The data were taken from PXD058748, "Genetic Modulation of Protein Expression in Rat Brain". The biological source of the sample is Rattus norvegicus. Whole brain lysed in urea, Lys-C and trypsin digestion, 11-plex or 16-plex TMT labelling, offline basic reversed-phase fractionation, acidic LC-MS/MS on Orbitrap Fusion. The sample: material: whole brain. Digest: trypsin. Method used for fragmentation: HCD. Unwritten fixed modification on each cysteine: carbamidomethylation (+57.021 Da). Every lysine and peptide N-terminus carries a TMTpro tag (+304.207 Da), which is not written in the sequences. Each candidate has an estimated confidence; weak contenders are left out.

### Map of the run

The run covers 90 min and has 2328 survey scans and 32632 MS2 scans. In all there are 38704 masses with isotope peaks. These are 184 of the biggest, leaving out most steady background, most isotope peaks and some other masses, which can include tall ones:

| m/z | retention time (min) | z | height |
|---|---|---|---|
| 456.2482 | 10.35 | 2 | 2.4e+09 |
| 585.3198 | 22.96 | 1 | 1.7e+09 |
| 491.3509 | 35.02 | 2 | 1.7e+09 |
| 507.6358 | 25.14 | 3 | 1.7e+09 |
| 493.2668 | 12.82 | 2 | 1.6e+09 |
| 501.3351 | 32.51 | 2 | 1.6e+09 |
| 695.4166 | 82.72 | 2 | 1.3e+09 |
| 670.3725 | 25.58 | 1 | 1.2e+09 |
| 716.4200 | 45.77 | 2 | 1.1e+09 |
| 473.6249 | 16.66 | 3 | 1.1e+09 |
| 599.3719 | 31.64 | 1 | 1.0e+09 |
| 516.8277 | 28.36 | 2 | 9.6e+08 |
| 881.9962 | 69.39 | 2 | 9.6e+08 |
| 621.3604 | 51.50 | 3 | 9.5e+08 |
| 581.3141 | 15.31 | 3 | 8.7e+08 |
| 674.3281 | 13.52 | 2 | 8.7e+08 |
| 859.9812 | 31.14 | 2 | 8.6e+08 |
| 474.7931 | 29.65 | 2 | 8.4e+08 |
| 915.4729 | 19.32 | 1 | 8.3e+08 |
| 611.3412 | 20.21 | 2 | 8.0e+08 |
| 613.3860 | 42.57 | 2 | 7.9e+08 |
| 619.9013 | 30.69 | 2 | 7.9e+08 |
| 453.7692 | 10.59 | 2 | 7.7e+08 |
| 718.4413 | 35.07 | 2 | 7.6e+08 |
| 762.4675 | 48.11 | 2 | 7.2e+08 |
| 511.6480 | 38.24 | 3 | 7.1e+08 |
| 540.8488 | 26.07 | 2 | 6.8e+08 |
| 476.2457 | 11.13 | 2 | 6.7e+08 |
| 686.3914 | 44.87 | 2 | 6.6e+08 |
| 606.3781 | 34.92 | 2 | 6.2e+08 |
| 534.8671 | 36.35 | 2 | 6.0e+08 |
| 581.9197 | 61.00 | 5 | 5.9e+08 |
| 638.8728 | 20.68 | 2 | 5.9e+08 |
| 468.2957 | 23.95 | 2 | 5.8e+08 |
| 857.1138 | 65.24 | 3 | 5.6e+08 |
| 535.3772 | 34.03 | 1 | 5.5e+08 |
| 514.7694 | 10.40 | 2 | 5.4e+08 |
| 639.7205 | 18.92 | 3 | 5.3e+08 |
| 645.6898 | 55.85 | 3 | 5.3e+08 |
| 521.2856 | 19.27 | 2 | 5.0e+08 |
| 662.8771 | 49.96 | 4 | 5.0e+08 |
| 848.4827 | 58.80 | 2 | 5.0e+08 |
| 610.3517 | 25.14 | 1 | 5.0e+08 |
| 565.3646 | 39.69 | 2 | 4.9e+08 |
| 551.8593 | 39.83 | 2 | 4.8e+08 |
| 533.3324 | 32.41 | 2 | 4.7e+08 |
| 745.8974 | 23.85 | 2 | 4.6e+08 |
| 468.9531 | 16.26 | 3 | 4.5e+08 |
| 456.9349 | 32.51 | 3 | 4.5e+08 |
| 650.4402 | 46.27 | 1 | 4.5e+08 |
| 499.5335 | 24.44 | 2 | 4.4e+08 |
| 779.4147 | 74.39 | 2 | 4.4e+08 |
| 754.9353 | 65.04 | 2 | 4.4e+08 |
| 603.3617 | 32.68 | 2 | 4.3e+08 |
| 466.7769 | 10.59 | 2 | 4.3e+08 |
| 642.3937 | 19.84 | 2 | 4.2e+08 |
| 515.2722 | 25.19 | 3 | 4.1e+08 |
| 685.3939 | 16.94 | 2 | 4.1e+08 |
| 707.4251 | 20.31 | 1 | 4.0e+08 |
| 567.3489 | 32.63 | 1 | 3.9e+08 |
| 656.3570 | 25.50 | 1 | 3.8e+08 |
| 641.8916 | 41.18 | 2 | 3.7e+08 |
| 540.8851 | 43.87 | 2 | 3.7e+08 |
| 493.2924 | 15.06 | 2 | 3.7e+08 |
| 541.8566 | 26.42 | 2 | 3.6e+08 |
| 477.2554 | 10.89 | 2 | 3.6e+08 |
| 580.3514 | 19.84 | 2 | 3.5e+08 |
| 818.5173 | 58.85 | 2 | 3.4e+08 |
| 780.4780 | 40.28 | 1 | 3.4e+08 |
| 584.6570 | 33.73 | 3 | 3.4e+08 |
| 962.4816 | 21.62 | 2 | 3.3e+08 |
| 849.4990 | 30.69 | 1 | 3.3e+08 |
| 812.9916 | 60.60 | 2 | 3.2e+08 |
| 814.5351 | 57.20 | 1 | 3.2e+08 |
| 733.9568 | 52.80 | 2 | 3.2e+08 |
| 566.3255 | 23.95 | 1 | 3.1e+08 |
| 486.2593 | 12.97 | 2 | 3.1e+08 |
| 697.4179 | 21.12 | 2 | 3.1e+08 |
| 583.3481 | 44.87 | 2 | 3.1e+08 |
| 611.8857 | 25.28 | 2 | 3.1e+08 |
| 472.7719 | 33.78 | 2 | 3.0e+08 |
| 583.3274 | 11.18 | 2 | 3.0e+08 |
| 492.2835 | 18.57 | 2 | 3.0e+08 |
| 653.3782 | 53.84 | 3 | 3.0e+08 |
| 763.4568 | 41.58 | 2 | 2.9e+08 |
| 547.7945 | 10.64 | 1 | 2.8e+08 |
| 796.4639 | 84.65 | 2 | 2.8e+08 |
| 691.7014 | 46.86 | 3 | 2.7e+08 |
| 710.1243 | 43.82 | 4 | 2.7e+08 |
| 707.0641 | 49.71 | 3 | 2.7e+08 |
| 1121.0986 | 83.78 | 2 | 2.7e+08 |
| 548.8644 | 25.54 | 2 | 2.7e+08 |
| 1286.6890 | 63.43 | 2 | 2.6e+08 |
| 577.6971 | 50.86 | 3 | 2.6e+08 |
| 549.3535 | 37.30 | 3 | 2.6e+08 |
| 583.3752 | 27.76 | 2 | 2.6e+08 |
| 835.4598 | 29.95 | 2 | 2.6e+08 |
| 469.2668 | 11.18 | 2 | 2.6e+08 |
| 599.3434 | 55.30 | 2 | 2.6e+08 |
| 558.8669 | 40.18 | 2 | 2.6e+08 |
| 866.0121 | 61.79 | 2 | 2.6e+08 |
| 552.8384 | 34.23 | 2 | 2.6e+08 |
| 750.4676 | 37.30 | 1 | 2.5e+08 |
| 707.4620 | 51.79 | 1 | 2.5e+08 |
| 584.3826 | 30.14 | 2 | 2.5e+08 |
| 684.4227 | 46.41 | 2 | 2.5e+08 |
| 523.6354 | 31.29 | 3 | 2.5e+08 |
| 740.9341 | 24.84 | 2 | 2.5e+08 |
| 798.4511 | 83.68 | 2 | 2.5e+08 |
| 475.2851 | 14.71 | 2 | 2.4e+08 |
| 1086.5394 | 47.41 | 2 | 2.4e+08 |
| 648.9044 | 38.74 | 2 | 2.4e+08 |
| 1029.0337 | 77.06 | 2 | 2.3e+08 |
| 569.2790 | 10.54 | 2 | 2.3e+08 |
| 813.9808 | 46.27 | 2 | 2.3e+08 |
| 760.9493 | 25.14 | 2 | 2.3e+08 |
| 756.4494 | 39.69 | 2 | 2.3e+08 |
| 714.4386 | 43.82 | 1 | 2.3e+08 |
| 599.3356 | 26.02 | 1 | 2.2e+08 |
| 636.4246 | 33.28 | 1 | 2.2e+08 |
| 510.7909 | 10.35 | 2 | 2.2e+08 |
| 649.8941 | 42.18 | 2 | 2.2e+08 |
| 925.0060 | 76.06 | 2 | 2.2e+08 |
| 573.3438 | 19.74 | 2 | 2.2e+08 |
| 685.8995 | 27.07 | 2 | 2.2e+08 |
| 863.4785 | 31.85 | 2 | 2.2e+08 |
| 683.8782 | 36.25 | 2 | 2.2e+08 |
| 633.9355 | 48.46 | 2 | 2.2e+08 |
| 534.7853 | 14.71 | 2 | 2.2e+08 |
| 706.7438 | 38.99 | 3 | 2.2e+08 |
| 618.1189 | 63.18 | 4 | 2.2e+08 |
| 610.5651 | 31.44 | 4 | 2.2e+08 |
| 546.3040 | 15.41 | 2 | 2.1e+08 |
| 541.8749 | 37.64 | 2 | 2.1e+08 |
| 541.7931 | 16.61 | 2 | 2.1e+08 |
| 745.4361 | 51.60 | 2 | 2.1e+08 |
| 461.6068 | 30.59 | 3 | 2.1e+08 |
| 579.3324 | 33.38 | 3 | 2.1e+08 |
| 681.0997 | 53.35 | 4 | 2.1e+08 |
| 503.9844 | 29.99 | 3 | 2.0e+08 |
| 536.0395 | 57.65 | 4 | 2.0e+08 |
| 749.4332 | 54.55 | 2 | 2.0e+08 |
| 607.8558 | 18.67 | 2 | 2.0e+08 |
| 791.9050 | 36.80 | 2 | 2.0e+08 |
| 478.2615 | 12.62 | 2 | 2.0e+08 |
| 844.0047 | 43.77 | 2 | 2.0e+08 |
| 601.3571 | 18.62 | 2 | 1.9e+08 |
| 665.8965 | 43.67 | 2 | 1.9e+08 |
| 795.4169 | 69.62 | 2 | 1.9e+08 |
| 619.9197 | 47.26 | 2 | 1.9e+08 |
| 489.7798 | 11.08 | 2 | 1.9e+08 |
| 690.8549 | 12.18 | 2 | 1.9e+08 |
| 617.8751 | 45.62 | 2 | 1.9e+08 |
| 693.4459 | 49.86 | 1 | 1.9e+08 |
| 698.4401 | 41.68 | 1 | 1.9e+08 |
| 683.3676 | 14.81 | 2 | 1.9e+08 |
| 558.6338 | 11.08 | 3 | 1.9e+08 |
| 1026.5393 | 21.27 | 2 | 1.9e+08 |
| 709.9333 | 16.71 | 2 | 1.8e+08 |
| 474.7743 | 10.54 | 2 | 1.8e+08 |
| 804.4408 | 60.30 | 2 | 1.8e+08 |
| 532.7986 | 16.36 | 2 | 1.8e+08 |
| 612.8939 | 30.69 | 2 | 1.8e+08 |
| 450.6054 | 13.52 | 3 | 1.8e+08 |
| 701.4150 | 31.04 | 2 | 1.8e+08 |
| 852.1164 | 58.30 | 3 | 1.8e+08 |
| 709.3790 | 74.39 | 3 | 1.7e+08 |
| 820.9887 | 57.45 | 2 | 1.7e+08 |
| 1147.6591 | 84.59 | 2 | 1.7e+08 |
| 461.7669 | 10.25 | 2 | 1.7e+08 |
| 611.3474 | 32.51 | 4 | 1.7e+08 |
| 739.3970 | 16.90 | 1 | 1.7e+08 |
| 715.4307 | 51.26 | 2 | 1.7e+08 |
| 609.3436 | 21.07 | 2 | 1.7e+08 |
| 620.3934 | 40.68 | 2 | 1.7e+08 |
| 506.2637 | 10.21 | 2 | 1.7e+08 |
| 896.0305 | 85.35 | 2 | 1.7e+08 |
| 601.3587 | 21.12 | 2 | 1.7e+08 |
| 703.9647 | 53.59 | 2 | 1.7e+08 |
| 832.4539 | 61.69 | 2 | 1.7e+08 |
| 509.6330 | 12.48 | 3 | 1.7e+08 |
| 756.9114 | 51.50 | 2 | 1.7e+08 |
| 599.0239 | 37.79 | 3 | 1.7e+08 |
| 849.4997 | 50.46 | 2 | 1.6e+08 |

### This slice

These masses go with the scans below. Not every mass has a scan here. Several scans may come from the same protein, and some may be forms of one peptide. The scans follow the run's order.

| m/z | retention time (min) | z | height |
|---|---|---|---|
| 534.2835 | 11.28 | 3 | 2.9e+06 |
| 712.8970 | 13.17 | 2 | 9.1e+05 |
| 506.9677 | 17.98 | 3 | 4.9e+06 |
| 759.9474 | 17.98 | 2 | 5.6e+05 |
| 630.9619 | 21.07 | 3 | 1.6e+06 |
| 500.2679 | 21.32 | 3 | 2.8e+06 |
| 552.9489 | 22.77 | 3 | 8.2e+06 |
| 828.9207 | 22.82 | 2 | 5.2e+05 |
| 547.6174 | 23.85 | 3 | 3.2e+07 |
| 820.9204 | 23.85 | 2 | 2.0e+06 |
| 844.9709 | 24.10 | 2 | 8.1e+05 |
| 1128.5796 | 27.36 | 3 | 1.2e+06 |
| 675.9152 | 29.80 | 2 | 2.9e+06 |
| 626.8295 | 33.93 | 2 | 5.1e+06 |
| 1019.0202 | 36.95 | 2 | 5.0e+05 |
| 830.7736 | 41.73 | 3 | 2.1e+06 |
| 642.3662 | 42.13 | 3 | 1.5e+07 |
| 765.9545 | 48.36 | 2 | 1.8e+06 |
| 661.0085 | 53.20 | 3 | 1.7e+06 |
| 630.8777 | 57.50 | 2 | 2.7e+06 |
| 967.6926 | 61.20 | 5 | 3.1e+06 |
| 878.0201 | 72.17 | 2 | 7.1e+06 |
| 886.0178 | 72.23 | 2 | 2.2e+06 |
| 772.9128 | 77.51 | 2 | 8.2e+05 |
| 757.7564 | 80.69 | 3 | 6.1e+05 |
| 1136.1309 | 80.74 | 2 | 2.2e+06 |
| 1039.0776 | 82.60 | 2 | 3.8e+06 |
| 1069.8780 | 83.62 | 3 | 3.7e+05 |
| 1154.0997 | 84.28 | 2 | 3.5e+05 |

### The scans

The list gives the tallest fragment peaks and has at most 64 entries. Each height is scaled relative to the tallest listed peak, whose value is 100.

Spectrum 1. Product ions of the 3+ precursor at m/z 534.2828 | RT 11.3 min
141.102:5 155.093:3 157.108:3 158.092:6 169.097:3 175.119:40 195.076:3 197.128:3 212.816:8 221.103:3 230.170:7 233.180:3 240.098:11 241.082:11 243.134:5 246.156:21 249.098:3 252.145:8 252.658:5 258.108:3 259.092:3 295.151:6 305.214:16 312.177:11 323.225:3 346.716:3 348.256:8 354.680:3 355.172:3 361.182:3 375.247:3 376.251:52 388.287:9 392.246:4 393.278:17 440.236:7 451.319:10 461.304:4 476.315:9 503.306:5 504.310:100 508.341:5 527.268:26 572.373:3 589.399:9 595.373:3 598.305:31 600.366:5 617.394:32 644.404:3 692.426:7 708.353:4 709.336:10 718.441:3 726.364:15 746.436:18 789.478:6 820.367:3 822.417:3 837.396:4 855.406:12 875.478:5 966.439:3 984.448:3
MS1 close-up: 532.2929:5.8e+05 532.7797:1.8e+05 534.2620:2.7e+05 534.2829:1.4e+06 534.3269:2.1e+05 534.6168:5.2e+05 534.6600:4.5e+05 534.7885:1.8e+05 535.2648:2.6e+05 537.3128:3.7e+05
Match: AQLEEQASQHR (near certain)
Protein: CAP-GLY domain containing linker protein 2 (Clip2, G3V949)
What each peak is: 157.108 y(1)-H2O, 158.092 y(1)-NH3, 175.119 y(1), 240.098 EQ-H2O internal, 241.082 EE-H2O internal, 243.134 LE internal, 258.108 EQ internal, 259.092 EE internal, 295.151 y(2)-NH3, 305.214 tag ion, 312.177 y(2), 348.256 a(1), 354.680 y(6)-H2O²⁺, 355.172 y(6)-NH3²⁺, 376.251 b(1), 440.236 y(3), 476.315 a(2), 504.310 b(2), 527.268 y(4), 589.399 a(3), 598.305 y(5), 600.366 b(3)-NH3, 617.394 b(3), 708.353 y(6)-H2O, 709.336 y(6)-NH3, 718.441 a(4), 726.364 y(6), 746.436 b(4), 837.396 y(7)-H2O, 855.406 y(7), 875.478 b(5), 966.439 y(8)-H2O, 984.448 y(8)

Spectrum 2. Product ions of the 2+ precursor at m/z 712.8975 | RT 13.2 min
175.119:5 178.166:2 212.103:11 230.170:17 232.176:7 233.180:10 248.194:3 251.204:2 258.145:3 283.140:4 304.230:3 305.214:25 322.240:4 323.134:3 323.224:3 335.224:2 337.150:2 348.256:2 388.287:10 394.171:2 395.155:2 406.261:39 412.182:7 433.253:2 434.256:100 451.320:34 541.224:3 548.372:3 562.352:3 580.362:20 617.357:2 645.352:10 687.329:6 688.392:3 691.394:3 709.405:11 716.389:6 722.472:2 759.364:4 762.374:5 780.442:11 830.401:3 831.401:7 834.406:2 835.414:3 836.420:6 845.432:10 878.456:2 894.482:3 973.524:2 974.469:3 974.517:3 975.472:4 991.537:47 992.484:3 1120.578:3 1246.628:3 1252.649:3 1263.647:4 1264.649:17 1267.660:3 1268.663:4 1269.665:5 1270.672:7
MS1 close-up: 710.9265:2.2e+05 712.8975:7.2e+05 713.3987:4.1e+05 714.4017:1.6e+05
Match: EPNAEEK (near certain)
Protein: DnaJ heat shock protein family (Hsp40) member B5 (Dnajb5, A0A0G2K9H9)
What each peak is: 212.103 PN internal, 283.140 PNA internal, 305.214 tag ion, 406.261 a(1), 412.182 PNAE internal, 434.256 b(1), 451.320 y(1), 541.224 PNAEE internal, 562.352 y(2)-H2O, 580.362 y(2), 617.357 a(3), 645.352 b(3), 688.392 a(4), 691.394 y(3)-H2O, 709.405 y(3), 716.389 b(4), 780.442 y(4), 845.432 b(5), 894.482 y(5), 973.524 y(6)-H2O, 974.469 b(6), 974.517 y(6)-NH3, 991.537 y(6)

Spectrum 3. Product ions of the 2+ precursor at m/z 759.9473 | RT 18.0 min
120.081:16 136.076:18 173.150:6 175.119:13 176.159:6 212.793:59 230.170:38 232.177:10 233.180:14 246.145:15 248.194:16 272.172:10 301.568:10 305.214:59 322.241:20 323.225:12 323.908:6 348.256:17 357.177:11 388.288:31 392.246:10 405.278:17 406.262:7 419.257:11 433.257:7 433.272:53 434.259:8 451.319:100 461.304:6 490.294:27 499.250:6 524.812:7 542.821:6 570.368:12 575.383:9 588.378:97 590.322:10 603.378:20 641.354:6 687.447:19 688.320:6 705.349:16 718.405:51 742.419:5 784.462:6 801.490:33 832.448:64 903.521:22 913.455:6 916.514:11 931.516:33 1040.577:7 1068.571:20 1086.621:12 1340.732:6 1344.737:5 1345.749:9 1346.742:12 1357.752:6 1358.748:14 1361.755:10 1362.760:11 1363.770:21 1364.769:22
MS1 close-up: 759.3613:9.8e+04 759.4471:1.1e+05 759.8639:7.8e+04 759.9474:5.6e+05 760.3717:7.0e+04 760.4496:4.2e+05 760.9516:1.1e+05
Match: QGLDNVHK (near certain)
Protein: Kinesin light chain 1 (Klc1, P37285)
What each peak is: 305.214 tag ion, 405.278 a(1), 433.272 b(1), 451.319 y(1), 490.294 b(2), 570.368 y(2)-H2O, 575.383 a(3), 588.378 y(2), 603.378 b(3), 687.447 y(3), 718.405 b(4), 784.462 y(4)-NH3, 801.490 y(4), 832.448 b(5), 903.521 a(6), 916.514 y(5), 931.516 b(6), 1040.577 a(7), 1068.571 b(7), 1086.621 y(7)

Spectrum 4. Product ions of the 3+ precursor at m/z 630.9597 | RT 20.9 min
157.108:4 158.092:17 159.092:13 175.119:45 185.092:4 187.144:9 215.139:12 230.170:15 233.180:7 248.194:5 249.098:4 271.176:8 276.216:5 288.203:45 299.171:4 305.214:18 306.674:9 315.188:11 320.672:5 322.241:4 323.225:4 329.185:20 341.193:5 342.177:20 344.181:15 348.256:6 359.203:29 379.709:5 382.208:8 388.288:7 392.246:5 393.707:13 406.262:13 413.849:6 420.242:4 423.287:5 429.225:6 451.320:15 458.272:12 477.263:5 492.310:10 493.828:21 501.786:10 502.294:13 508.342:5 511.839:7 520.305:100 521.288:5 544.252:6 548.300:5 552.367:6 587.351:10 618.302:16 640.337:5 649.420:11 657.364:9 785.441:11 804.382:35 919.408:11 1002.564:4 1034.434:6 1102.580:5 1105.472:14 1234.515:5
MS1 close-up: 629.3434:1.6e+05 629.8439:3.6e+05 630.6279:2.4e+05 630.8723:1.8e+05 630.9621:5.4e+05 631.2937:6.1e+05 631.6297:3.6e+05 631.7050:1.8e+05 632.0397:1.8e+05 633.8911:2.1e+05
Match: TNHEADDWCVPSR (near certain)
Protein: [Pyruvate dehydrogenase (acetyl-transferring)] kinase isozyme 1, mitochondrial (Pdk1, Q63065)
What each peak is: 157.108 y(1)-H2O, 158.092 y(1)-NH3, 159.092 imm W, 175.119 y(1), 185.092 PS internal, 305.214 tag ion, 320.672 b(3)-NH3²⁺, 329.185 b(3)²⁺, 341.193 y(3)-H2O, 342.177 y(3)-NH3, 359.203 y(3), 393.707 b(4)²⁺, 406.262 b(1), 429.225 b(5)²⁺, 458.272 y(4), 492.310 a(2), 502.294 b(2)-H2O, 520.305 b(2), 544.252 b(7)²⁺, 618.302 y(5), 640.337 b(3)-NH3, 657.364 b(3), 804.382 y(6), 919.408 y(7), 1034.434 y(8), 1105.472 y(9), 1234.515 y(10)

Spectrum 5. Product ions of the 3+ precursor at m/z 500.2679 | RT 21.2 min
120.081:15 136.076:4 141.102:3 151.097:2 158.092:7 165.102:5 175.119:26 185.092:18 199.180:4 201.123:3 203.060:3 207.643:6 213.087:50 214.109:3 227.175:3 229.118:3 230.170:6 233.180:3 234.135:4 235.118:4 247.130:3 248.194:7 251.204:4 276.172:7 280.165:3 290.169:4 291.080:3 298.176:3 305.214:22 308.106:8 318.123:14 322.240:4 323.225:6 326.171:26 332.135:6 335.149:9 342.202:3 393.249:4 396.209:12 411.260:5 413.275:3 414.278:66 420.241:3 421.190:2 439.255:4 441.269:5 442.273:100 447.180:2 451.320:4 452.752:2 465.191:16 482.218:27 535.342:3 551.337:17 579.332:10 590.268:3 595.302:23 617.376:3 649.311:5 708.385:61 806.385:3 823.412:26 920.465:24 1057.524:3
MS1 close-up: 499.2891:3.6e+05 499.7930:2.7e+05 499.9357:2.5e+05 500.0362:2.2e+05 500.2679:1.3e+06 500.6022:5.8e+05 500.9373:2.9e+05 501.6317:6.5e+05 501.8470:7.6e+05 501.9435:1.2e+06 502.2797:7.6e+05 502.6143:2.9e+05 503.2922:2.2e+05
Match: HHPDLIFCR (near certain)
Protein: PHD finger-like domain-containing protein 5A (Phf5a, P83871)
What each peak is: 120.081 imm F, 158.092 y(1)-NH3, 175.119 y(1), 185.092 PD-CO internal, 199.180 LI-CO internal, 201.123 DL-CO internal, 213.087 PD internal, 227.175 LI internal, 229.118 DL internal, 235.118 HP internal, 290.169 b(2)²⁺, 305.214 tag ion, 308.106 FC internal, 318.123 y(2)-NH3, 326.171 PDL internal, 335.149 y(2), 342.202 DLI internal, 396.209 b(4)²⁺, 414.278 a(1), 421.190 IFC internal, 439.255 PDLI internal, 442.273 b(1), 452.752 b(5)²⁺, 465.191 y(3)-NH3, 482.218 y(3), 551.337 a(2), 579.332 b(2), 595.302 y(4), 708.385 y(5), 806.385 y(6)-NH3, 823.412 y(6), 920.465 y(7), 1057.524 y(8)

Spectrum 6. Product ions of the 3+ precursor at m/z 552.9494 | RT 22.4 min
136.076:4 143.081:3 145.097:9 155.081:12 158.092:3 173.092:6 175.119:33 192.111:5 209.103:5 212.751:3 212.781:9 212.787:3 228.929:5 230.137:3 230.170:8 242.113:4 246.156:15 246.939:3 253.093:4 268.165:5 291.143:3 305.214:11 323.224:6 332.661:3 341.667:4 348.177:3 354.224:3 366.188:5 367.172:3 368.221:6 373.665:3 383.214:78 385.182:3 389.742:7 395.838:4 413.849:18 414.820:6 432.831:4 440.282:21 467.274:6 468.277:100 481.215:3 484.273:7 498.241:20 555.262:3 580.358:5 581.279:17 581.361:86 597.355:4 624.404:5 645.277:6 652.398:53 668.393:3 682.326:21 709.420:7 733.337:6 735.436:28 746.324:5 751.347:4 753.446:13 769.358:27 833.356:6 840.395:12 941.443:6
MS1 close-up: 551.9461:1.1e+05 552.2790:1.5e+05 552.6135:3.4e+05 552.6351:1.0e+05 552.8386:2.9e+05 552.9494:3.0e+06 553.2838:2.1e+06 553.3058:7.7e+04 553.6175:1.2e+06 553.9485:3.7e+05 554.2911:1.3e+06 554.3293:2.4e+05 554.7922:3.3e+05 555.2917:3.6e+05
Match: YLATASTM[+15.9949]DHAR (near certain)
Protein: Myelin basic protein (Mbp, P02688)
What each peak is: 136.076 imm Y, 145.097 AT-CO internal, 155.081 AT-H2O internal, 158.092 y(1)-NH3, 173.092 AT internal, 175.119 y(1), 192.111 y(3)²⁺, 209.103 HA internal, 246.156 y(2), 253.093 DH internal, 305.214 tag ion, 341.667 y(6)-CH4SO²⁺, 366.188 y(3)-NH3, 373.665 y(6)²⁺, 383.214 y(3), 440.282 a(1), 468.277 b(1), 481.215 y(4)-NH3, 498.241 y(4), 581.279 y(5)-CH4SO, 581.361 b(2), 624.404 a(3), 645.277 y(5), 652.398 b(3), 682.326 y(6)-CH4SO, 735.436 b(4)-H2O, 746.324 y(6), 753.446 b(4), 769.358 y(7)-CH4SO, 833.356 y(7), 840.395 y(8)-CH4SO, 941.443 y(9)-CH4SO

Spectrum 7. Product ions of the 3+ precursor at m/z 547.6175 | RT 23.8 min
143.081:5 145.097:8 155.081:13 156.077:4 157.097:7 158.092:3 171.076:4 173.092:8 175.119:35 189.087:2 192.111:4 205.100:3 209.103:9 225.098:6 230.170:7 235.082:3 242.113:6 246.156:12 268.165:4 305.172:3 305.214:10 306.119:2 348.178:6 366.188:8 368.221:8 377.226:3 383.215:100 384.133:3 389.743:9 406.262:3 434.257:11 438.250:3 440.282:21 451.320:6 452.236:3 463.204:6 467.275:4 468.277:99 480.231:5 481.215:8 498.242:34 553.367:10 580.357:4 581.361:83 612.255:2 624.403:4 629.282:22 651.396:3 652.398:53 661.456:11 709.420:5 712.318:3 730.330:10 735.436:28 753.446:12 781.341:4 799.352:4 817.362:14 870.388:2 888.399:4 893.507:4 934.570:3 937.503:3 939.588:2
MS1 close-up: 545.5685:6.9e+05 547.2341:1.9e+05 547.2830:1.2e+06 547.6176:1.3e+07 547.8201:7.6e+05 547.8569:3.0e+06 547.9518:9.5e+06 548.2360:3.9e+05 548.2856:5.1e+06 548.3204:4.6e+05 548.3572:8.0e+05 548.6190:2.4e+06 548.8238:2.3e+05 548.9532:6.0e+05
Relative to scan 6, the neutral mass is about 16.00 Da lighter. Recurring here: that scan's b(2), b(3), b(4), y(1), y(2), y(3), y(3)²⁺ and y(4). Shifted by that mass: scan 6's y(5) to 629.282, y(6) to 730.330, y(7) to 817.362.
Match: YLATASTMDHAR (near certain)
Protein: Myelin basic protein (Mbp, P02688)
What each peak is: 145.097 AT-CO internal, 155.081 AT-H2O internal, 158.092 y(1)-NH3, 171.076 ST-H2O internal, 173.092 AT internal, 175.119 y(1), 189.087 ST internal, 192.111 y(3)²⁺, 209.103 HA internal, 246.156 y(2), 305.214 tag ion, 366.188 y(3)-NH3, 383.215 y(3), 384.133 MDH internal, 440.282 a(1), 468.277 b(1), 480.231 y(4)-H2O, 481.215 y(4)-NH3, 498.242 y(4), 553.367 a(2), 581.361 b(2), 612.255 y(5)-NH3, 624.403 a(3), 629.282 y(5), 652.398 b(3), 712.318 y(6)-H2O, 730.330 y(6), 735.436 b(4)-H2O, 753.446 b(4), 799.352 y(7)-H2O, 817.362 y(7), 870.388 y(8)-H2O, 888.399 y(8), 893.507 b(6)-H2O

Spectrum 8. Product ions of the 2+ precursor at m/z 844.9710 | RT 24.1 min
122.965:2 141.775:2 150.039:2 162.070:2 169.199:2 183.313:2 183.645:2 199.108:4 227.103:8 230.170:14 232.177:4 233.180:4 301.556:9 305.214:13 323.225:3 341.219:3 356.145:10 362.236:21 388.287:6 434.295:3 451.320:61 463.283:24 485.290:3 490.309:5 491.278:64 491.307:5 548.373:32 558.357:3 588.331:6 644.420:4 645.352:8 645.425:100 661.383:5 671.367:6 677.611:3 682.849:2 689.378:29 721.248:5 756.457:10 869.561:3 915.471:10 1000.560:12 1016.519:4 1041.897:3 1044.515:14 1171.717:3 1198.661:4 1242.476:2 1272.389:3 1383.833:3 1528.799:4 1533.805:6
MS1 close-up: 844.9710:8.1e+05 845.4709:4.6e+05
Match: GEPTPEEPPK (near certain)
Protein: Tumor necrosis factor alpha-induced protein 3 (Tnfaip3, M0R7V5)
What each peak is: 199.108 PT internal, 227.103 EP internal, 305.214 tag ion, 356.145 PEE internal, 362.236 b(1), 434.295 y(1)-NH3, 451.320 y(1), 463.283 a(2), 491.278 b(2), 548.373 y(2), 588.331 b(3), 645.425 y(3), 661.383 a(4), 671.367 b(4)-H2O, 689.378 b(4), 756.457 y(4)-H2O, 915.471 b(6), 1000.560 y(6), 1016.519 a(7), 1044.515 b(7), 1198.661 y(8)

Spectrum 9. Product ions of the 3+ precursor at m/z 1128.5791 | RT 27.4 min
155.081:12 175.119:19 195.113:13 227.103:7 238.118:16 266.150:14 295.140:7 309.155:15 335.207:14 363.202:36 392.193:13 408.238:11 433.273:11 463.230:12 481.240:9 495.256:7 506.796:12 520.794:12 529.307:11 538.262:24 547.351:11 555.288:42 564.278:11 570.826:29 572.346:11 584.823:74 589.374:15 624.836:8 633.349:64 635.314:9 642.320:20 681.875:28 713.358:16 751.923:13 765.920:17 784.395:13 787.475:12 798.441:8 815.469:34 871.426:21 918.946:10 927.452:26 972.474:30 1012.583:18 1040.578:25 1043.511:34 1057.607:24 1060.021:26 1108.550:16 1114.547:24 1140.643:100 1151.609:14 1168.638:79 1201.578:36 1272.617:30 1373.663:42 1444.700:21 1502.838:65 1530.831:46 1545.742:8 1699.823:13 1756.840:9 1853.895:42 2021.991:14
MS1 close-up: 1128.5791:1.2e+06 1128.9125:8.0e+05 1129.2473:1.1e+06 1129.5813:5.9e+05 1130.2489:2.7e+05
Match: MLVSAAYQPPPPCDSLSPERM[+15.9949]EKR (very likely)
Protein: PHD-type domain-containing protein (LOC120093163, A0A8I6A0Q2)
What each peak is: 175.119 y(1), 584.823 y(6)²⁺, 624.836 y(7)-NH3²⁺, 633.349 y(7)²⁺, 1012.583 a(7), 1040.578 b(7), 1060.021 y(15)²⁺, 1108.550 y(16)²⁺, 1140.643 a(8), 1151.609 b(8)-NH3, 1168.638 b(8), 1699.823 b(13)-NH3, 2021.991 y(14)

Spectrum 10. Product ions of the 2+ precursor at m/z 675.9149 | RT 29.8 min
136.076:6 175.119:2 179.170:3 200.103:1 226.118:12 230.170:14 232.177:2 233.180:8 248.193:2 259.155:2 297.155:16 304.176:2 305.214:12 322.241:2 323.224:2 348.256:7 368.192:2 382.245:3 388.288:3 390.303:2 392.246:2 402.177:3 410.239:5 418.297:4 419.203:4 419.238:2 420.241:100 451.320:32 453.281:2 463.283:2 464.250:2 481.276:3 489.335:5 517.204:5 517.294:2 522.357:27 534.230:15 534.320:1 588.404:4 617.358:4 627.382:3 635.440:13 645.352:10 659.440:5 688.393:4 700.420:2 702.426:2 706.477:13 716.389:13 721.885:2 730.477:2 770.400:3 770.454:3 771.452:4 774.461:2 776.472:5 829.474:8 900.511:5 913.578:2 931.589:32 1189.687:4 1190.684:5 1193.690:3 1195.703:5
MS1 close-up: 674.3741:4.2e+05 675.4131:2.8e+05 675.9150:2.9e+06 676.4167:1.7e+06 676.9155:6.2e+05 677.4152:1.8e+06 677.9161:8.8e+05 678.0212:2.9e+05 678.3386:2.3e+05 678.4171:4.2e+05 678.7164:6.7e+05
Match: DPQALAK (near certain)
Protein: Protein argonaute-1 (Ago1, A0A8I5Y871)
What each peak is: 200.103 QA internal, 226.118 PQ internal, 297.155 PQA internal, 305.214 tag ion, 392.246 a(1), 410.239 PQAL internal, 420.241 b(1), 451.320 y(1), 481.276 PQALA internal, 517.294 b(2), 522.357 y(2), 617.358 a(3), 635.440 y(3), 645.352 b(3), 688.393 a(4), 706.477 y(4), 716.389 b(4), 829.474 b(5), 900.511 b(6), 931.589 y(6)

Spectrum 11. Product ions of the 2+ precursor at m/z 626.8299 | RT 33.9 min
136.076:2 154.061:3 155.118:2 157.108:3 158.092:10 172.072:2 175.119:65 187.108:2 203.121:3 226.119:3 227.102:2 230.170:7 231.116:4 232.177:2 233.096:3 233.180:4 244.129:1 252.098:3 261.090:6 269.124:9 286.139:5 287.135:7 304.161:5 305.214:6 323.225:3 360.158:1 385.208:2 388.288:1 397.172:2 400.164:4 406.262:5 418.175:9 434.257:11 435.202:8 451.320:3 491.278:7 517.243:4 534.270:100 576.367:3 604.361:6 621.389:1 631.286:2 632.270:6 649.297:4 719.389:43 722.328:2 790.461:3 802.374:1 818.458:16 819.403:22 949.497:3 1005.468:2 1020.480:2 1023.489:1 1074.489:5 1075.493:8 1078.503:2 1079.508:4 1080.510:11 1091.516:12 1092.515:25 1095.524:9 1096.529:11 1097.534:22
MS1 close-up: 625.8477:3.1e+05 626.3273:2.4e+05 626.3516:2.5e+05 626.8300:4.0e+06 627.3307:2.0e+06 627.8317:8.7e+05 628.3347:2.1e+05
Match: EGLDVMER (near certain)
Protein: E3 ubiquitin-protein ligase MARCHF5 (Marchf5, B0BNF6)
What each peak is: 157.108 y(1)-H2O, 158.092 y(1)-NH3, 175.119 y(1), 203.121 VM-CO internal, 231.116 VM internal, 233.096 ME-CO internal, 261.090 ME internal, 286.139 GLD internal, 287.135 y(2)-NH3, 304.161 y(2), 305.214 tag ion, 360.158 VME internal, 385.208 GLDV internal, 406.262 a(1), 418.175 y(3)-NH3, 434.257 b(1), 435.202 y(3), 491.278 b(2), 517.243 y(4)-NH3, 534.270 y(4), 576.367 a(3), 604.361 b(3), 631.286 y(5)-H2O, 632.270 y(5)-NH3, 649.297 y(5), 719.389 b(4), 790.461 a(5), 802.374 y(7)-NH3, 818.458 b(5), 819.403 y(7), 949.497 b(6)

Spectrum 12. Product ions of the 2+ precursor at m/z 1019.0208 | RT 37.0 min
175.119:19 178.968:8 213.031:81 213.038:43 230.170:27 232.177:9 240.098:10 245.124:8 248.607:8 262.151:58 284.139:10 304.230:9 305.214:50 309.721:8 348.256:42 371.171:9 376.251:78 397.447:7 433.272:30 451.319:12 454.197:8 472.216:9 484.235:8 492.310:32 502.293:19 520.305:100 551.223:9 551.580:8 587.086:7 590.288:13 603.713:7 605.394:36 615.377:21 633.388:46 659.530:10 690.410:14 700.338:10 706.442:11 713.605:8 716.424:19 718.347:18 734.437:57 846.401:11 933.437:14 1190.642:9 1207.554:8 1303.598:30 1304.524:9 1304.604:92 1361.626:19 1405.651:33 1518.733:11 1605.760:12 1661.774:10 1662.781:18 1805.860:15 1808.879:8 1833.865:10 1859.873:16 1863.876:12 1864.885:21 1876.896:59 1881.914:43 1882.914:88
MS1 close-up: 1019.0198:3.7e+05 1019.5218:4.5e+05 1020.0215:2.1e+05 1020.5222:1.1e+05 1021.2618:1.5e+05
Match: AGSITPWSSQQQAESR (near certain)
Protein: RIKEN cDNA B630019K06 gene (Fbxl17l1, A0ABK0LW38)
What each peak is: 175.119 y(1), 245.124 y(2)-NH3, 262.151 y(2), 284.139 PW internal, 305.214 tag ion, 348.256 a(1), 371.171 PWS internal, 376.251 b(1), 433.272 b(2), 472.216 TPWS internal, 492.310 a(3), 502.293 b(3)-H2O, 520.305 b(3), 590.288 y(5), 605.394 a(4), 615.377 b(4)-H2O, 633.388 b(4), 700.338 y(6)-H2O, 706.442 a(5), 716.424 b(5)-H2O, 718.347 y(6), 734.437 b(5), 846.401 y(7), 933.437 y(8), 1303.598 y(11), 1661.774 y(15), 1662.781 y(15) isotope

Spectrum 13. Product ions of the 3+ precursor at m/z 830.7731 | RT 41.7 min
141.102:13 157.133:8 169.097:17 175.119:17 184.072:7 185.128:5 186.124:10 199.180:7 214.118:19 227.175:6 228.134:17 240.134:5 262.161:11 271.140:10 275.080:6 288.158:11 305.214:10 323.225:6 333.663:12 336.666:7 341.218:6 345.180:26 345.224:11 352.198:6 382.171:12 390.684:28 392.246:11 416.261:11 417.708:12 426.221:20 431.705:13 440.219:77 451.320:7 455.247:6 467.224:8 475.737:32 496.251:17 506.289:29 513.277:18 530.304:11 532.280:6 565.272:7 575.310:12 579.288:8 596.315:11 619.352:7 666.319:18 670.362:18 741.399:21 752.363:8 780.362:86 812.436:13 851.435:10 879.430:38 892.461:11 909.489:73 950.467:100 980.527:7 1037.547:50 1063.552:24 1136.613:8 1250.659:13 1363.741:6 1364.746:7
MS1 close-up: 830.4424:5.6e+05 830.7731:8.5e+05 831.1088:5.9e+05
Match: SNCNVAIINVGAPAAGM[+15.9949]NAAVR (very likely)
Protein: ATP-dependent 6-phosphofructokinase, platelet type (Pfkp, P47860)
What each peak is: 175.119 y(1), 228.134 VGA internal, 240.134 APA internal, 271.140 NVG internal, 305.214 tag ion, 341.218 IIN internal, 345.224 y(3), 392.246 b(1), 416.261 y(4), 506.289 b(2), 513.277 y(5)-NH3, 530.304 y(5), 666.319 b(3), 670.362 y(7)-CH4SO, 741.399 y(8)-CH4SO, 752.363 a(4), 780.362 b(4), 812.436 y(9)-CH4SO, 851.435 a(5), 879.430 b(5), 909.489 y(10)-CH4SO, 950.467 b(6), 980.527 y(11)-CH4SO, 1037.547 y(12)-CH4SO, 1063.552 b(7), 1136.613 y(13)-CH4SO, 1250.659 y(14)-CH4SO, 1363.741 y(15)-CH4SO, 1364.746 y(15)-CH4SO isotope

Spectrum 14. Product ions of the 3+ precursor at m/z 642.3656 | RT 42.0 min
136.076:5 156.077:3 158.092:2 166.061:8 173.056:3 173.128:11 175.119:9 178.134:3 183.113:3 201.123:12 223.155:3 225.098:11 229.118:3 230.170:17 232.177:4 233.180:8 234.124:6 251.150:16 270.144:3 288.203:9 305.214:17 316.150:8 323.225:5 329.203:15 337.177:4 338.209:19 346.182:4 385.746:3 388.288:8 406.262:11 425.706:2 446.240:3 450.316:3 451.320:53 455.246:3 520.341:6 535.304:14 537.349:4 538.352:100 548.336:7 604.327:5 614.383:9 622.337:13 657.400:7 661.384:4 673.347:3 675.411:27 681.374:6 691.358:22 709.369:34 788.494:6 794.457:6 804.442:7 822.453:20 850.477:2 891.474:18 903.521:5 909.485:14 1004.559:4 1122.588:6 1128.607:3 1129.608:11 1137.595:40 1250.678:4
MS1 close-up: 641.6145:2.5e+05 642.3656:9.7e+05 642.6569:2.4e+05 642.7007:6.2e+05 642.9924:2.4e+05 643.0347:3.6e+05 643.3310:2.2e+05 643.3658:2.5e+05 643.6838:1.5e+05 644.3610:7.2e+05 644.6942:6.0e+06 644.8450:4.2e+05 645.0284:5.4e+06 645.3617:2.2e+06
Match: TESSLSLDIHSK (near certain)
Protein: Signal-induced proliferation-associated 1-like protein 1 (Sipa1l1, O35412)
What each peak is: 173.128 SL-CO internal, 183.113 SL-H2O internal, 201.123 SL internal, 223.155 IH-CO internal, 225.098 HS internal, 229.118 LD internal, 251.150 IH internal, 305.214 tag ion, 316.150 SLD internal, 329.203 y(3)-H2O²⁺, 338.209 y(3)²⁺, 385.746 y(4)-H2O²⁺, 406.262 b(1), 451.320 y(1), 520.341 y(2)-H2O, 535.304 b(2), 538.352 y(2), 604.327 b(3)-H2O, 622.337 b(3), 657.400 y(3)-H2O, 675.411 y(3), 681.374 a(4), 691.358 b(4)-H2O, 709.369 b(4), 788.494 y(4), 794.457 a(5), 804.442 b(5)-H2O, 822.453 b(5), 891.474 b(6)-H2O, 903.521 y(5), 909.485 b(6), 1004.559 b(7)-H2O, 1137.595 b(8), 1250.678 b(9)

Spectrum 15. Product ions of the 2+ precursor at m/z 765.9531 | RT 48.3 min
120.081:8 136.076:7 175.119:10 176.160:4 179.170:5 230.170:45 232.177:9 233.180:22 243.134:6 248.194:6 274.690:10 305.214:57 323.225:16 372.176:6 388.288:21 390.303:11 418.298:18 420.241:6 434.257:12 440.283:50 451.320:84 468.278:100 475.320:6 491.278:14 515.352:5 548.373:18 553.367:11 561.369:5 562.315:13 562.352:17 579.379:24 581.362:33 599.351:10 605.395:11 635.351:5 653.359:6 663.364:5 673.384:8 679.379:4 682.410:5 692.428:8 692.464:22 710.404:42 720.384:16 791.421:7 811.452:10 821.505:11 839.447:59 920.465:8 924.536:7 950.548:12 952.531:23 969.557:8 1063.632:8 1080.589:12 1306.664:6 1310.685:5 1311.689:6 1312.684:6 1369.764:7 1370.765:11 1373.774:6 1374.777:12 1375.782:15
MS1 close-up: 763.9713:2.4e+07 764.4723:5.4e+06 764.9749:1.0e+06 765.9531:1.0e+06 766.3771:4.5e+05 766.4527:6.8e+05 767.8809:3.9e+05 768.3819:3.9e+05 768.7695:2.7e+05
Match: YLEELQK (very likely); YIEELQK (long shot)
Protein: Protein phosphatase 1 regulatory subunit 12A (Ppp1r12a, Q10728)
What each peak is under the best match: 136.076 imm Y, 243.134 LE internal, 305.214 tag ion, 372.176 LEE internal, 440.283 a(1), 451.320 y(1), 468.278 b(1), 553.367 a(2), 561.369 y(2)-H2O, 562.352 y(2)-NH3, 579.379 y(2), 581.362 b(2), 682.410 a(3), 692.464 y(3), 710.404 b(3), 811.452 a(4), 821.505 y(4), 839.447 b(4), 924.536 a(5), 950.548 y(5), 952.531 b(5), 1063.632 y(6), 1080.589 b(6)

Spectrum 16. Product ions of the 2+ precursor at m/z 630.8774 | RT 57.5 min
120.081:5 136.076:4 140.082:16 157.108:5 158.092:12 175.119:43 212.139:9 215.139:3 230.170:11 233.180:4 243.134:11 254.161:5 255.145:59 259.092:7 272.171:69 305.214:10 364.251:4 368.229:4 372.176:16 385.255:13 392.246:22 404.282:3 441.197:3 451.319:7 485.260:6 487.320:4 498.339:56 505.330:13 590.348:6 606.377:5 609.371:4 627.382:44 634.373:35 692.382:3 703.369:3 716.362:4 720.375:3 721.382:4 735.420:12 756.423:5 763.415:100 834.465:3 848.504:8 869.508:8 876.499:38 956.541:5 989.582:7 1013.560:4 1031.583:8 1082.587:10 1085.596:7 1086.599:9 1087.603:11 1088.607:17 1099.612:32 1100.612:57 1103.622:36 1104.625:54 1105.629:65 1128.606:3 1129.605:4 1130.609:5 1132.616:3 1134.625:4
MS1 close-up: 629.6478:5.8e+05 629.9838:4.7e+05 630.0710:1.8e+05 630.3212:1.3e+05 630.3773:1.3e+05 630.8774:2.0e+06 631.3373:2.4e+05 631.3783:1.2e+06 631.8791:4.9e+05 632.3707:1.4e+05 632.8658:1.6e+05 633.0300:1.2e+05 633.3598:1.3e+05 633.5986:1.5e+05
Match: SLEEIIPR (near certain)
Protein: Utrophin (Utrn, G3V7L1)
What each peak is: 157.108 y(1)-H2O, 158.092 y(1)-NH3, 175.119 y(1), 215.139 LE-CO internal, 243.134 LE internal, 254.161 y(2)-H2O, 255.145 y(2)-NH3, 259.092 EE internal, 272.171 y(2), 305.214 tag ion, 364.251 a(1), 368.229 y(3)-NH3, 372.176 LEE internal, 385.255 y(3), 392.246 b(1), 485.260 LEEI internal, 487.320 b(2)-H2O, 498.339 y(4), 505.330 b(2), 606.377 a(3), 609.371 y(5)-H2O, 627.382 y(5), 634.373 b(3), 735.420 a(4), 756.423 y(6), 763.415 b(4), 848.504 a(5), 869.508 y(7), 876.499 b(5), 989.582 b(6)

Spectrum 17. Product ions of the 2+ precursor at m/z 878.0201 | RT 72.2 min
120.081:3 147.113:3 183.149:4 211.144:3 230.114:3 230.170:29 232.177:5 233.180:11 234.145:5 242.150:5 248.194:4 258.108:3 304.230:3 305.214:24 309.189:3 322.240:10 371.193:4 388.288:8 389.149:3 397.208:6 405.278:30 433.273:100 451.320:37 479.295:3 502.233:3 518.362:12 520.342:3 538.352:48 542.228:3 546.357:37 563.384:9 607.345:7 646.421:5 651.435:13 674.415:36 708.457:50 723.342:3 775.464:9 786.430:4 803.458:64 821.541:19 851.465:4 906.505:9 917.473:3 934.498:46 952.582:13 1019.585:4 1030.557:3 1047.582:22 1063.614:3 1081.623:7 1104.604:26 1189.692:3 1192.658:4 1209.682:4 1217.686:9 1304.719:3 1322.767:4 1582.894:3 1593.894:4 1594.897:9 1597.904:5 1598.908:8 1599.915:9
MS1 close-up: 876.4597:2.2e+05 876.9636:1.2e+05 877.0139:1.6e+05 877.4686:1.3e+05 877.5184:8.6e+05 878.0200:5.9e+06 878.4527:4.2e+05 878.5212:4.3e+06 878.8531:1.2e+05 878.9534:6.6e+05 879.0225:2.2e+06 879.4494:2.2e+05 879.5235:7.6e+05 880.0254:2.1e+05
Match: QLQEMLGLSK (near certain)
Protein: Protein transport protein SEC23 (Sec23a, F7F6X6)
What each peak is: 230.114 QE-CO internal, 242.150 LQ internal, 258.108 QE internal, 305.214 tag ion, 371.193 LQE internal, 389.149 QEM internal, 405.278 a(1), 433.273 b(1), 451.320 y(1), 502.233 LQEM internal, 518.362 a(2), 520.342 y(2)-H2O, 538.352 y(2), 546.357 b(2), 646.421 a(3), 651.435 y(3), 674.415 b(3), 708.457 y(4), 775.464 a(4), 786.430 b(4)-NH3, 803.458 b(4), 821.541 y(5), 906.505 a(5), 917.473 b(5)-NH3, 934.498 b(5), 952.582 y(6), 1019.585 a(6), 1030.557 b(6)-NH3, 1047.582 b(6), 1063.614 y(7)-H2O, 1081.623 y(7), 1104.604 b(7), 1189.692 a(8), 1192.658 y(8)-NH3, 1209.682 y(8), 1217.686 b(8), 1304.719 b(9), 1322.767 y(9)

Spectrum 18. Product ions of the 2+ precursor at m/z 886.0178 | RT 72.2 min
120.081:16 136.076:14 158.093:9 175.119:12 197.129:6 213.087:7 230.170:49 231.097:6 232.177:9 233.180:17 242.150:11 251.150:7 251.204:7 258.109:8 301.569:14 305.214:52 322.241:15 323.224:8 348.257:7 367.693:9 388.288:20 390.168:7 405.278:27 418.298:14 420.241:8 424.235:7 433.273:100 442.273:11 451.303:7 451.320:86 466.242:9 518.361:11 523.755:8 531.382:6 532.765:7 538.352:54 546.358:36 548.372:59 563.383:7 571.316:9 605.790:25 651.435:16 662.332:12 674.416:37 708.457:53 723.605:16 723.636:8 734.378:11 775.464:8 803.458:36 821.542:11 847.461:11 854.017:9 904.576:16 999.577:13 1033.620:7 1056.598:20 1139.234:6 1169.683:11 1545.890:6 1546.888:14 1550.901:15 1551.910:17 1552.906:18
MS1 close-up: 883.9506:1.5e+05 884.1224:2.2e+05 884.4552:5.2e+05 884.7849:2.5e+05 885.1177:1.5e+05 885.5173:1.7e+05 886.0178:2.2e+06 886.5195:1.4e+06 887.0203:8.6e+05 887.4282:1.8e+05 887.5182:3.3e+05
Compared with scan 17, this peptide measures about 16.00 Da heavier. Recurring here: that scan's b(2), b(3), b(4), y(1), y(2), y(3), y(4) and y(5).
Match: QLQEM[+15.9949]LGLSK (near certain)
Protein: Protein transport protein SEC23 (Sec23a, F7F6X6)
What each peak is: 305.214 tag ion, 390.168 EM[+15.9949]L internal, 405.278 a(1), 433.273 b(1), 451.320 y(1), 518.361 a(2), 538.352 y(2), 546.358 b(2), 651.435 y(3), 674.416 b(3), 708.457 y(4), 775.464 a(4), 803.458 b(4), 821.542 y(5), 854.017 parent-CH4SO²⁺, 904.576 y(6)-CH4SO, 999.577 b(6)-CH4SO, 1033.620 y(7)-CH4SO, 1056.598 b(7)-CH4SO, 1169.683 b(8)-CH4SO

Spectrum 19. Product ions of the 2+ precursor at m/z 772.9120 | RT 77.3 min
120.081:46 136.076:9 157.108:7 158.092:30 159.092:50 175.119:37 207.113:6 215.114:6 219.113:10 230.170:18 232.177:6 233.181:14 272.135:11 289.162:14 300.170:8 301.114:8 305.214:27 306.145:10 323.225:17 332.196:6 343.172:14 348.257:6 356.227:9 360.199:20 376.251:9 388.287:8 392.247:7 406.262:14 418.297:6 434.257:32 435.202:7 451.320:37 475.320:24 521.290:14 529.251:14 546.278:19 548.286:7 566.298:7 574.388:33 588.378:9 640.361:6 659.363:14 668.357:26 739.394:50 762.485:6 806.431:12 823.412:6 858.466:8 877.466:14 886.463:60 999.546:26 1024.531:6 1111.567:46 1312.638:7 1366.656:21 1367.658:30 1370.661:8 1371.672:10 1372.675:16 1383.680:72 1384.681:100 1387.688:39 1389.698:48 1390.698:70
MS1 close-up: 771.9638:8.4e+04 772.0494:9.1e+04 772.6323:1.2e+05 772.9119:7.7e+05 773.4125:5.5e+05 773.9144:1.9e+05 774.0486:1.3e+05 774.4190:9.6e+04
Match: ESFAFLWAGGR (near certain)
Protein: Heterogeneous nuclear ribonucleoprotein U (Hnrnpu, Q6IMY8)
What each peak is: 120.081 imm F, 157.108 y(1)-H2O, 158.092 y(1)-NH3, 159.092 imm W, 175.119 y(1), 215.114 y(2)-NH3, 219.113 FA internal, 272.135 y(3)-NH3, 289.162 y(3), 300.170 LW internal, 305.214 tag ion, 306.145 SFA internal, 332.196 AFL internal, 343.172 y(4)-NH3, 360.199 y(4), 406.262 a(1), 434.257 b(1), 521.290 b(2), 529.251 y(5)-NH3, 546.278 y(5), 640.361 a(3), 659.363 y(6), 668.357 b(3), 739.394 b(4), 806.431 y(7), 858.466 a(5), 877.466 y(8), 886.463 b(5), 999.546 b(6), 1024.531 y(9), 1111.567 y(10)

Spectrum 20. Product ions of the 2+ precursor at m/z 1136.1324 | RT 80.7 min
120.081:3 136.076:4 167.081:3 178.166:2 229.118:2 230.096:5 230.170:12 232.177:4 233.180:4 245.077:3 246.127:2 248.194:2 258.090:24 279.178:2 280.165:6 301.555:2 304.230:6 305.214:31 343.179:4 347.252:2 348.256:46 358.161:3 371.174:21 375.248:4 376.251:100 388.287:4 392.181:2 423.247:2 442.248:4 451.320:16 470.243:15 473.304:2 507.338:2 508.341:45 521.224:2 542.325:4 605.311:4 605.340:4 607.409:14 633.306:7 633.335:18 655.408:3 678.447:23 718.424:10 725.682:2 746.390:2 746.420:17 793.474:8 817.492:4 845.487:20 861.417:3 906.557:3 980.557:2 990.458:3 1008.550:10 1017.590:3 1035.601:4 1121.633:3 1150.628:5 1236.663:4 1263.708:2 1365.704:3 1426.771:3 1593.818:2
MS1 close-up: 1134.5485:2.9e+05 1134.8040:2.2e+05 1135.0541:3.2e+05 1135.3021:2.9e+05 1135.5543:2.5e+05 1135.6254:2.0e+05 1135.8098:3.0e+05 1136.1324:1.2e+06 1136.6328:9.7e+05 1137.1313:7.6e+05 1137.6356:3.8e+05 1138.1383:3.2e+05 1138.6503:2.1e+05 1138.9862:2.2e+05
Match: APCIVYIDEIDAVGK (near certain)
Protein: Mitochondrial inner membrane m-AAA protease component paraplegin (Spg7, Q7TT47)
What each peak is: 136.076 imm Y, 229.118 ID internal, 230.096 PC-CO internal, 245.077 DE internal, 258.090 PC internal, 305.214 tag ion, 348.256 a(1), 358.161 IDE internal, 371.174 PCI internal, 376.251 b(1), 392.181 YID internal, 451.320 y(1), 470.243 PCIV internal, 473.304 b(2), 508.341 y(2), 521.224 YIDE internal, 605.340 a(3), 607.409 y(3), 633.306 PCIVY internal, 633.335 b(3), 678.447 y(4), 718.424 a(4), 746.390 PCIVYI internal, 746.420 b(4), 793.474 y(5), 817.492 a(5), 845.487 b(5), 906.557 y(6), 980.557 a(6), 1008.550 b(6), 1017.590 y(7)-H2O, 1035.601 y(7), 1121.633 b(7), 1150.628 y(8), 1236.663 b(8), 1263.708 y(9), 1365.704 b(9), 1426.771 y(10), 1593.818 b(11)

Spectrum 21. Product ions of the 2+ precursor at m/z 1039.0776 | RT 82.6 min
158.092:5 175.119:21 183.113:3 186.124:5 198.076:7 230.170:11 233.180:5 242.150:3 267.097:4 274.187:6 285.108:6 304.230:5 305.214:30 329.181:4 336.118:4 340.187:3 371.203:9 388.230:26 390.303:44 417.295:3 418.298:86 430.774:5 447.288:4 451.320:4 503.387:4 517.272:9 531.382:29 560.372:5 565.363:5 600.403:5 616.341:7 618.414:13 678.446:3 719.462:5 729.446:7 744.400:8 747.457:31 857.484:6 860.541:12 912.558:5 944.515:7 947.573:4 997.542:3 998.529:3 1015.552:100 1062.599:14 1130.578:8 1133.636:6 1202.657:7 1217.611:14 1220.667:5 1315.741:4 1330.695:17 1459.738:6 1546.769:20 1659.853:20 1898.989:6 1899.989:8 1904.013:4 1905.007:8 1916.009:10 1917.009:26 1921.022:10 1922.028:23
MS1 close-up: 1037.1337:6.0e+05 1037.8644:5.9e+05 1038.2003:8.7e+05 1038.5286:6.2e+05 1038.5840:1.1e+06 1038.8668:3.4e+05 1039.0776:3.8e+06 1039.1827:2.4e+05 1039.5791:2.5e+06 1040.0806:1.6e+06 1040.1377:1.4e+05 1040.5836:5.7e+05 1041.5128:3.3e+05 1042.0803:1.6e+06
Match: LLSELSDASIQVENVR (near certain)
Protein: Utrophin (Utrn, G3V7L1)
What each peak is: 158.092 y(1)-NH3, 175.119 y(1), 242.150 IQ internal, 274.187 y(2), 305.214 tag ion, 329.181 SIQ internal, 371.203 y(3)-NH3, 388.230 y(3), 390.303 a(1), 418.298 b(1), 503.387 a(2), 517.272 y(4), 531.382 b(2), 600.403 b(3)-H2O, 616.341 y(5), 618.414 b(3), 719.462 a(4), 729.446 b(4)-H2O, 744.400 y(6), 747.457 b(4), 857.484 y(7), 860.541 b(5), 944.515 y(8), 947.573 b(6), 997.542 y(9)-H2O, 998.529 y(9)-NH3, 1015.552 y(9), 1062.599 b(7), 1130.578 y(10), 1133.636 b(8), 1202.657 b(9)-H2O, 1217.611 y(11), 1220.667 b(9), 1315.741 b(10)-H2O, 1330.695 y(12), 1459.738 y(13), 1546.769 y(14), 1659.853 y(15)

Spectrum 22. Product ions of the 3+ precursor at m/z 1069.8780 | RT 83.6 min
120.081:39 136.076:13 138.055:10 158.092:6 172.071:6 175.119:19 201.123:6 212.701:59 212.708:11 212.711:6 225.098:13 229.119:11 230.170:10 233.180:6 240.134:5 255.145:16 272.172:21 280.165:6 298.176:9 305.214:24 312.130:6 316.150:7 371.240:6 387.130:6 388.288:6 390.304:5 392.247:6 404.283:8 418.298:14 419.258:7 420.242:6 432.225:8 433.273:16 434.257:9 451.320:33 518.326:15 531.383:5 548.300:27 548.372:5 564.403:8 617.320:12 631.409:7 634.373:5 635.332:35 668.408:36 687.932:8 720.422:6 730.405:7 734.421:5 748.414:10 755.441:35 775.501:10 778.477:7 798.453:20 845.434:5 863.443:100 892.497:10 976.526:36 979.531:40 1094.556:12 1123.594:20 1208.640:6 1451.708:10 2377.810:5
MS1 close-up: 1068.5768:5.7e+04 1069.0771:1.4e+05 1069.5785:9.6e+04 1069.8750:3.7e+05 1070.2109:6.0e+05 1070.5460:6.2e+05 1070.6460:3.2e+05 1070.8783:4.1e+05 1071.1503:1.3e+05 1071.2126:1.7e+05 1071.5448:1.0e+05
Match: QDSIDLFLGNYSVDELDSHSPLSVPR (near certain)
Protein: Phosphatidylinositol-3-phosphatase SAC1 (Sacm1l, Q9ES21)
What each peak is: 120.081 imm F, 136.076 imm Y, 158.092 y(1)-NH3, 172.071 GN internal, 175.119 y(1), 201.123 SI internal, 225.098 SH internal, 229.119 ID internal, 255.145 y(2)-NH3, 272.172 y(2), 280.165 SPL-H2O internal, 298.176 SPL internal, 305.214 tag ion, 312.130 SHS internal, 316.150 DSI internal, 371.240 y(3), 432.225 FLGN internal, 433.273 b(1), 548.300 b(2), 617.320 b(3)-H2O, 635.332 b(3), 668.408 y(6), 720.422 a(4), 730.405 b(4)-H2O, 748.414 b(4), 755.441 y(7), 845.434 b(5)-H2O, 863.443 b(5), 892.497 y(8), 976.526 b(6), 979.531 y(9), 1094.556 y(10), 1123.594 b(7), 1451.708 y(13)

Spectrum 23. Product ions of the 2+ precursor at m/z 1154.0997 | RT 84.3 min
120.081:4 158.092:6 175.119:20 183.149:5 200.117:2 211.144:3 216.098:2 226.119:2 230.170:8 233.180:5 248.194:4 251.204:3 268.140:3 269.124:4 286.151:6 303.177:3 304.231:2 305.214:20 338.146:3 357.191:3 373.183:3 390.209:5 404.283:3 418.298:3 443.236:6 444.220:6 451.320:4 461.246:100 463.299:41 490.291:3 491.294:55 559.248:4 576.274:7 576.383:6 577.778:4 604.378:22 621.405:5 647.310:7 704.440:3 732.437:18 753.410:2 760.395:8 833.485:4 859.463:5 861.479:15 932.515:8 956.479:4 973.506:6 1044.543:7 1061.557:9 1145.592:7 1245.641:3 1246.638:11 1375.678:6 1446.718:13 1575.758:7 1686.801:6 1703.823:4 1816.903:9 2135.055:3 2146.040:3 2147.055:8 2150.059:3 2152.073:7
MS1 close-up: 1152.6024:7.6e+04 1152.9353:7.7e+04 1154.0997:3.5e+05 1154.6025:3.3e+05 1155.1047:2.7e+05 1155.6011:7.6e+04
Match: WLQEAETTANVLADASQR (near certain)
Protein: Utrophin (Utrn, G3V7L1)
What each peak is: 158.092 y(1)-NH3, 175.119 y(1), 216.098 SQ internal, 286.151 y(2)-NH3, 303.177 y(2), 305.214 tag ion, 373.183 y(3)-NH3, 390.209 y(3), 443.236 y(4)-H2O, 444.220 y(4)-NH3, 461.246 y(4), 463.299 a(1), 491.294 b(1), 559.248 y(5)-NH3, 576.274 y(5), 576.383 a(2), 604.378 b(2), 647.310 y(6), 704.440 a(3), 732.437 b(3), 760.395 y(7), 833.485 a(4), 859.463 y(8), 861.479 b(4), 932.515 b(5), 956.479 y(9)-NH3, 973.506 y(9), 1044.543 y(10), 1061.557 b(6), 1145.592 y(11), 1245.641 b(8)-H2O, 1246.638 y(12), 1375.678 y(13), 1446.718 y(14), 1575.758 y(15), 1686.801 y(16)-NH3, 1703.823 y(16), 1816.903 y(17)

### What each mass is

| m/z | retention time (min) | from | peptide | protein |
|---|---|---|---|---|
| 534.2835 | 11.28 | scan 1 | AQLEEQASQHR | Clip2 |
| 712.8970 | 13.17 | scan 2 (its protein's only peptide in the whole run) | EPNAEEK | Dnajb5 (rests on one peptide) |
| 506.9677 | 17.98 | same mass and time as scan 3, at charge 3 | QGLDNVHK | Klc1 |
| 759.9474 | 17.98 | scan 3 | QGLDNVHK | Klc1 |
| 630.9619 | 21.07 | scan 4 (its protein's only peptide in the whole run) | TNHEADDWCVPSR | Pdk1 (rests on one peptide) |
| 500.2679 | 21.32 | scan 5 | HHPDLIFCR | Phf5a |
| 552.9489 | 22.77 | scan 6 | YLATASTM[+15.9949]DHAR | Mbp |
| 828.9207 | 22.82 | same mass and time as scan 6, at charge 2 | YLATASTM[+15.9949]DHAR | Mbp |
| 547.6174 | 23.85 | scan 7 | YLATASTMDHAR | Mbp |
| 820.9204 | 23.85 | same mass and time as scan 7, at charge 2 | YLATASTMDHAR | Mbp |
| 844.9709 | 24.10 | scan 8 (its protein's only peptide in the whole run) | GEPTPEEPPK | Tnfaip3 (rests on one peptide) |
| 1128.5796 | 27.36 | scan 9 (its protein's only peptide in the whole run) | MLVSAAYQPPPPCDSLSPERM[+15.9949]EKR | PHD-type domain-containing protein (A0A8I6A0Q2) (rests on one peptide) |
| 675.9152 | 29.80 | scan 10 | DPQALAK | Ago1 |
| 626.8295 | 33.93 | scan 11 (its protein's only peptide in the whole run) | EGLDVMER | Marchf5 (rests on one peptide) |
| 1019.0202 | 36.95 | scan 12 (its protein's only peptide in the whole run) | AGSITPWSSQQQAESR | Fbxl17l1 (rests on one peptide) |
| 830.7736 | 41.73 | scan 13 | SNCNVAIINVGAPAAGM[+15.9949]NAAVR | Pfkp |
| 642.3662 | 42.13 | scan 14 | TESSLSLDIHSK | Sipa1l1 |
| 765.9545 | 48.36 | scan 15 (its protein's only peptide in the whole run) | YLEELQK | Ppp1r12a (rests on one peptide) |
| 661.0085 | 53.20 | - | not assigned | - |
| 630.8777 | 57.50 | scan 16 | SLEEIIPR | Utrn |
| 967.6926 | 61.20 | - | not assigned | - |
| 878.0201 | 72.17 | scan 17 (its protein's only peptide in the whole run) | QLQEMLGLSK | Sec23a (rests on one peptide) |
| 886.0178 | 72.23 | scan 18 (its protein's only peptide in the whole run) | QLQEM[+15.9949]LGLSK | Sec23a (rests on one peptide) |
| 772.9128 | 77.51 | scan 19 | ESFAFLWAGGR | Hnrnpu |
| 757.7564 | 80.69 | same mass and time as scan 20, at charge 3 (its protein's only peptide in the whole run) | APCIVYIDEIDAVGK | Spg7 (rests on one peptide) |
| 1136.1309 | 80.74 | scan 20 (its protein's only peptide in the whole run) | APCIVYIDEIDAVGK | Spg7 (rests on one peptide) |
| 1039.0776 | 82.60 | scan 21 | LLSELSDASIQVENVR | Utrn |
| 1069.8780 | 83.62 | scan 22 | QDSIDLFLGNYSVDELDSHSPLSVPR | Sacm1l |
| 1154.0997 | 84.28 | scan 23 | WLQEAETTANVLADASQR | Utrn |

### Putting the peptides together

- Scans 16, 21 and 23: 3 peptides of Utrophin (Utrn, G3V7L1). These scans cover residues 1010-1017, 1693-1708 and 2445-2462 of its 3419 residues.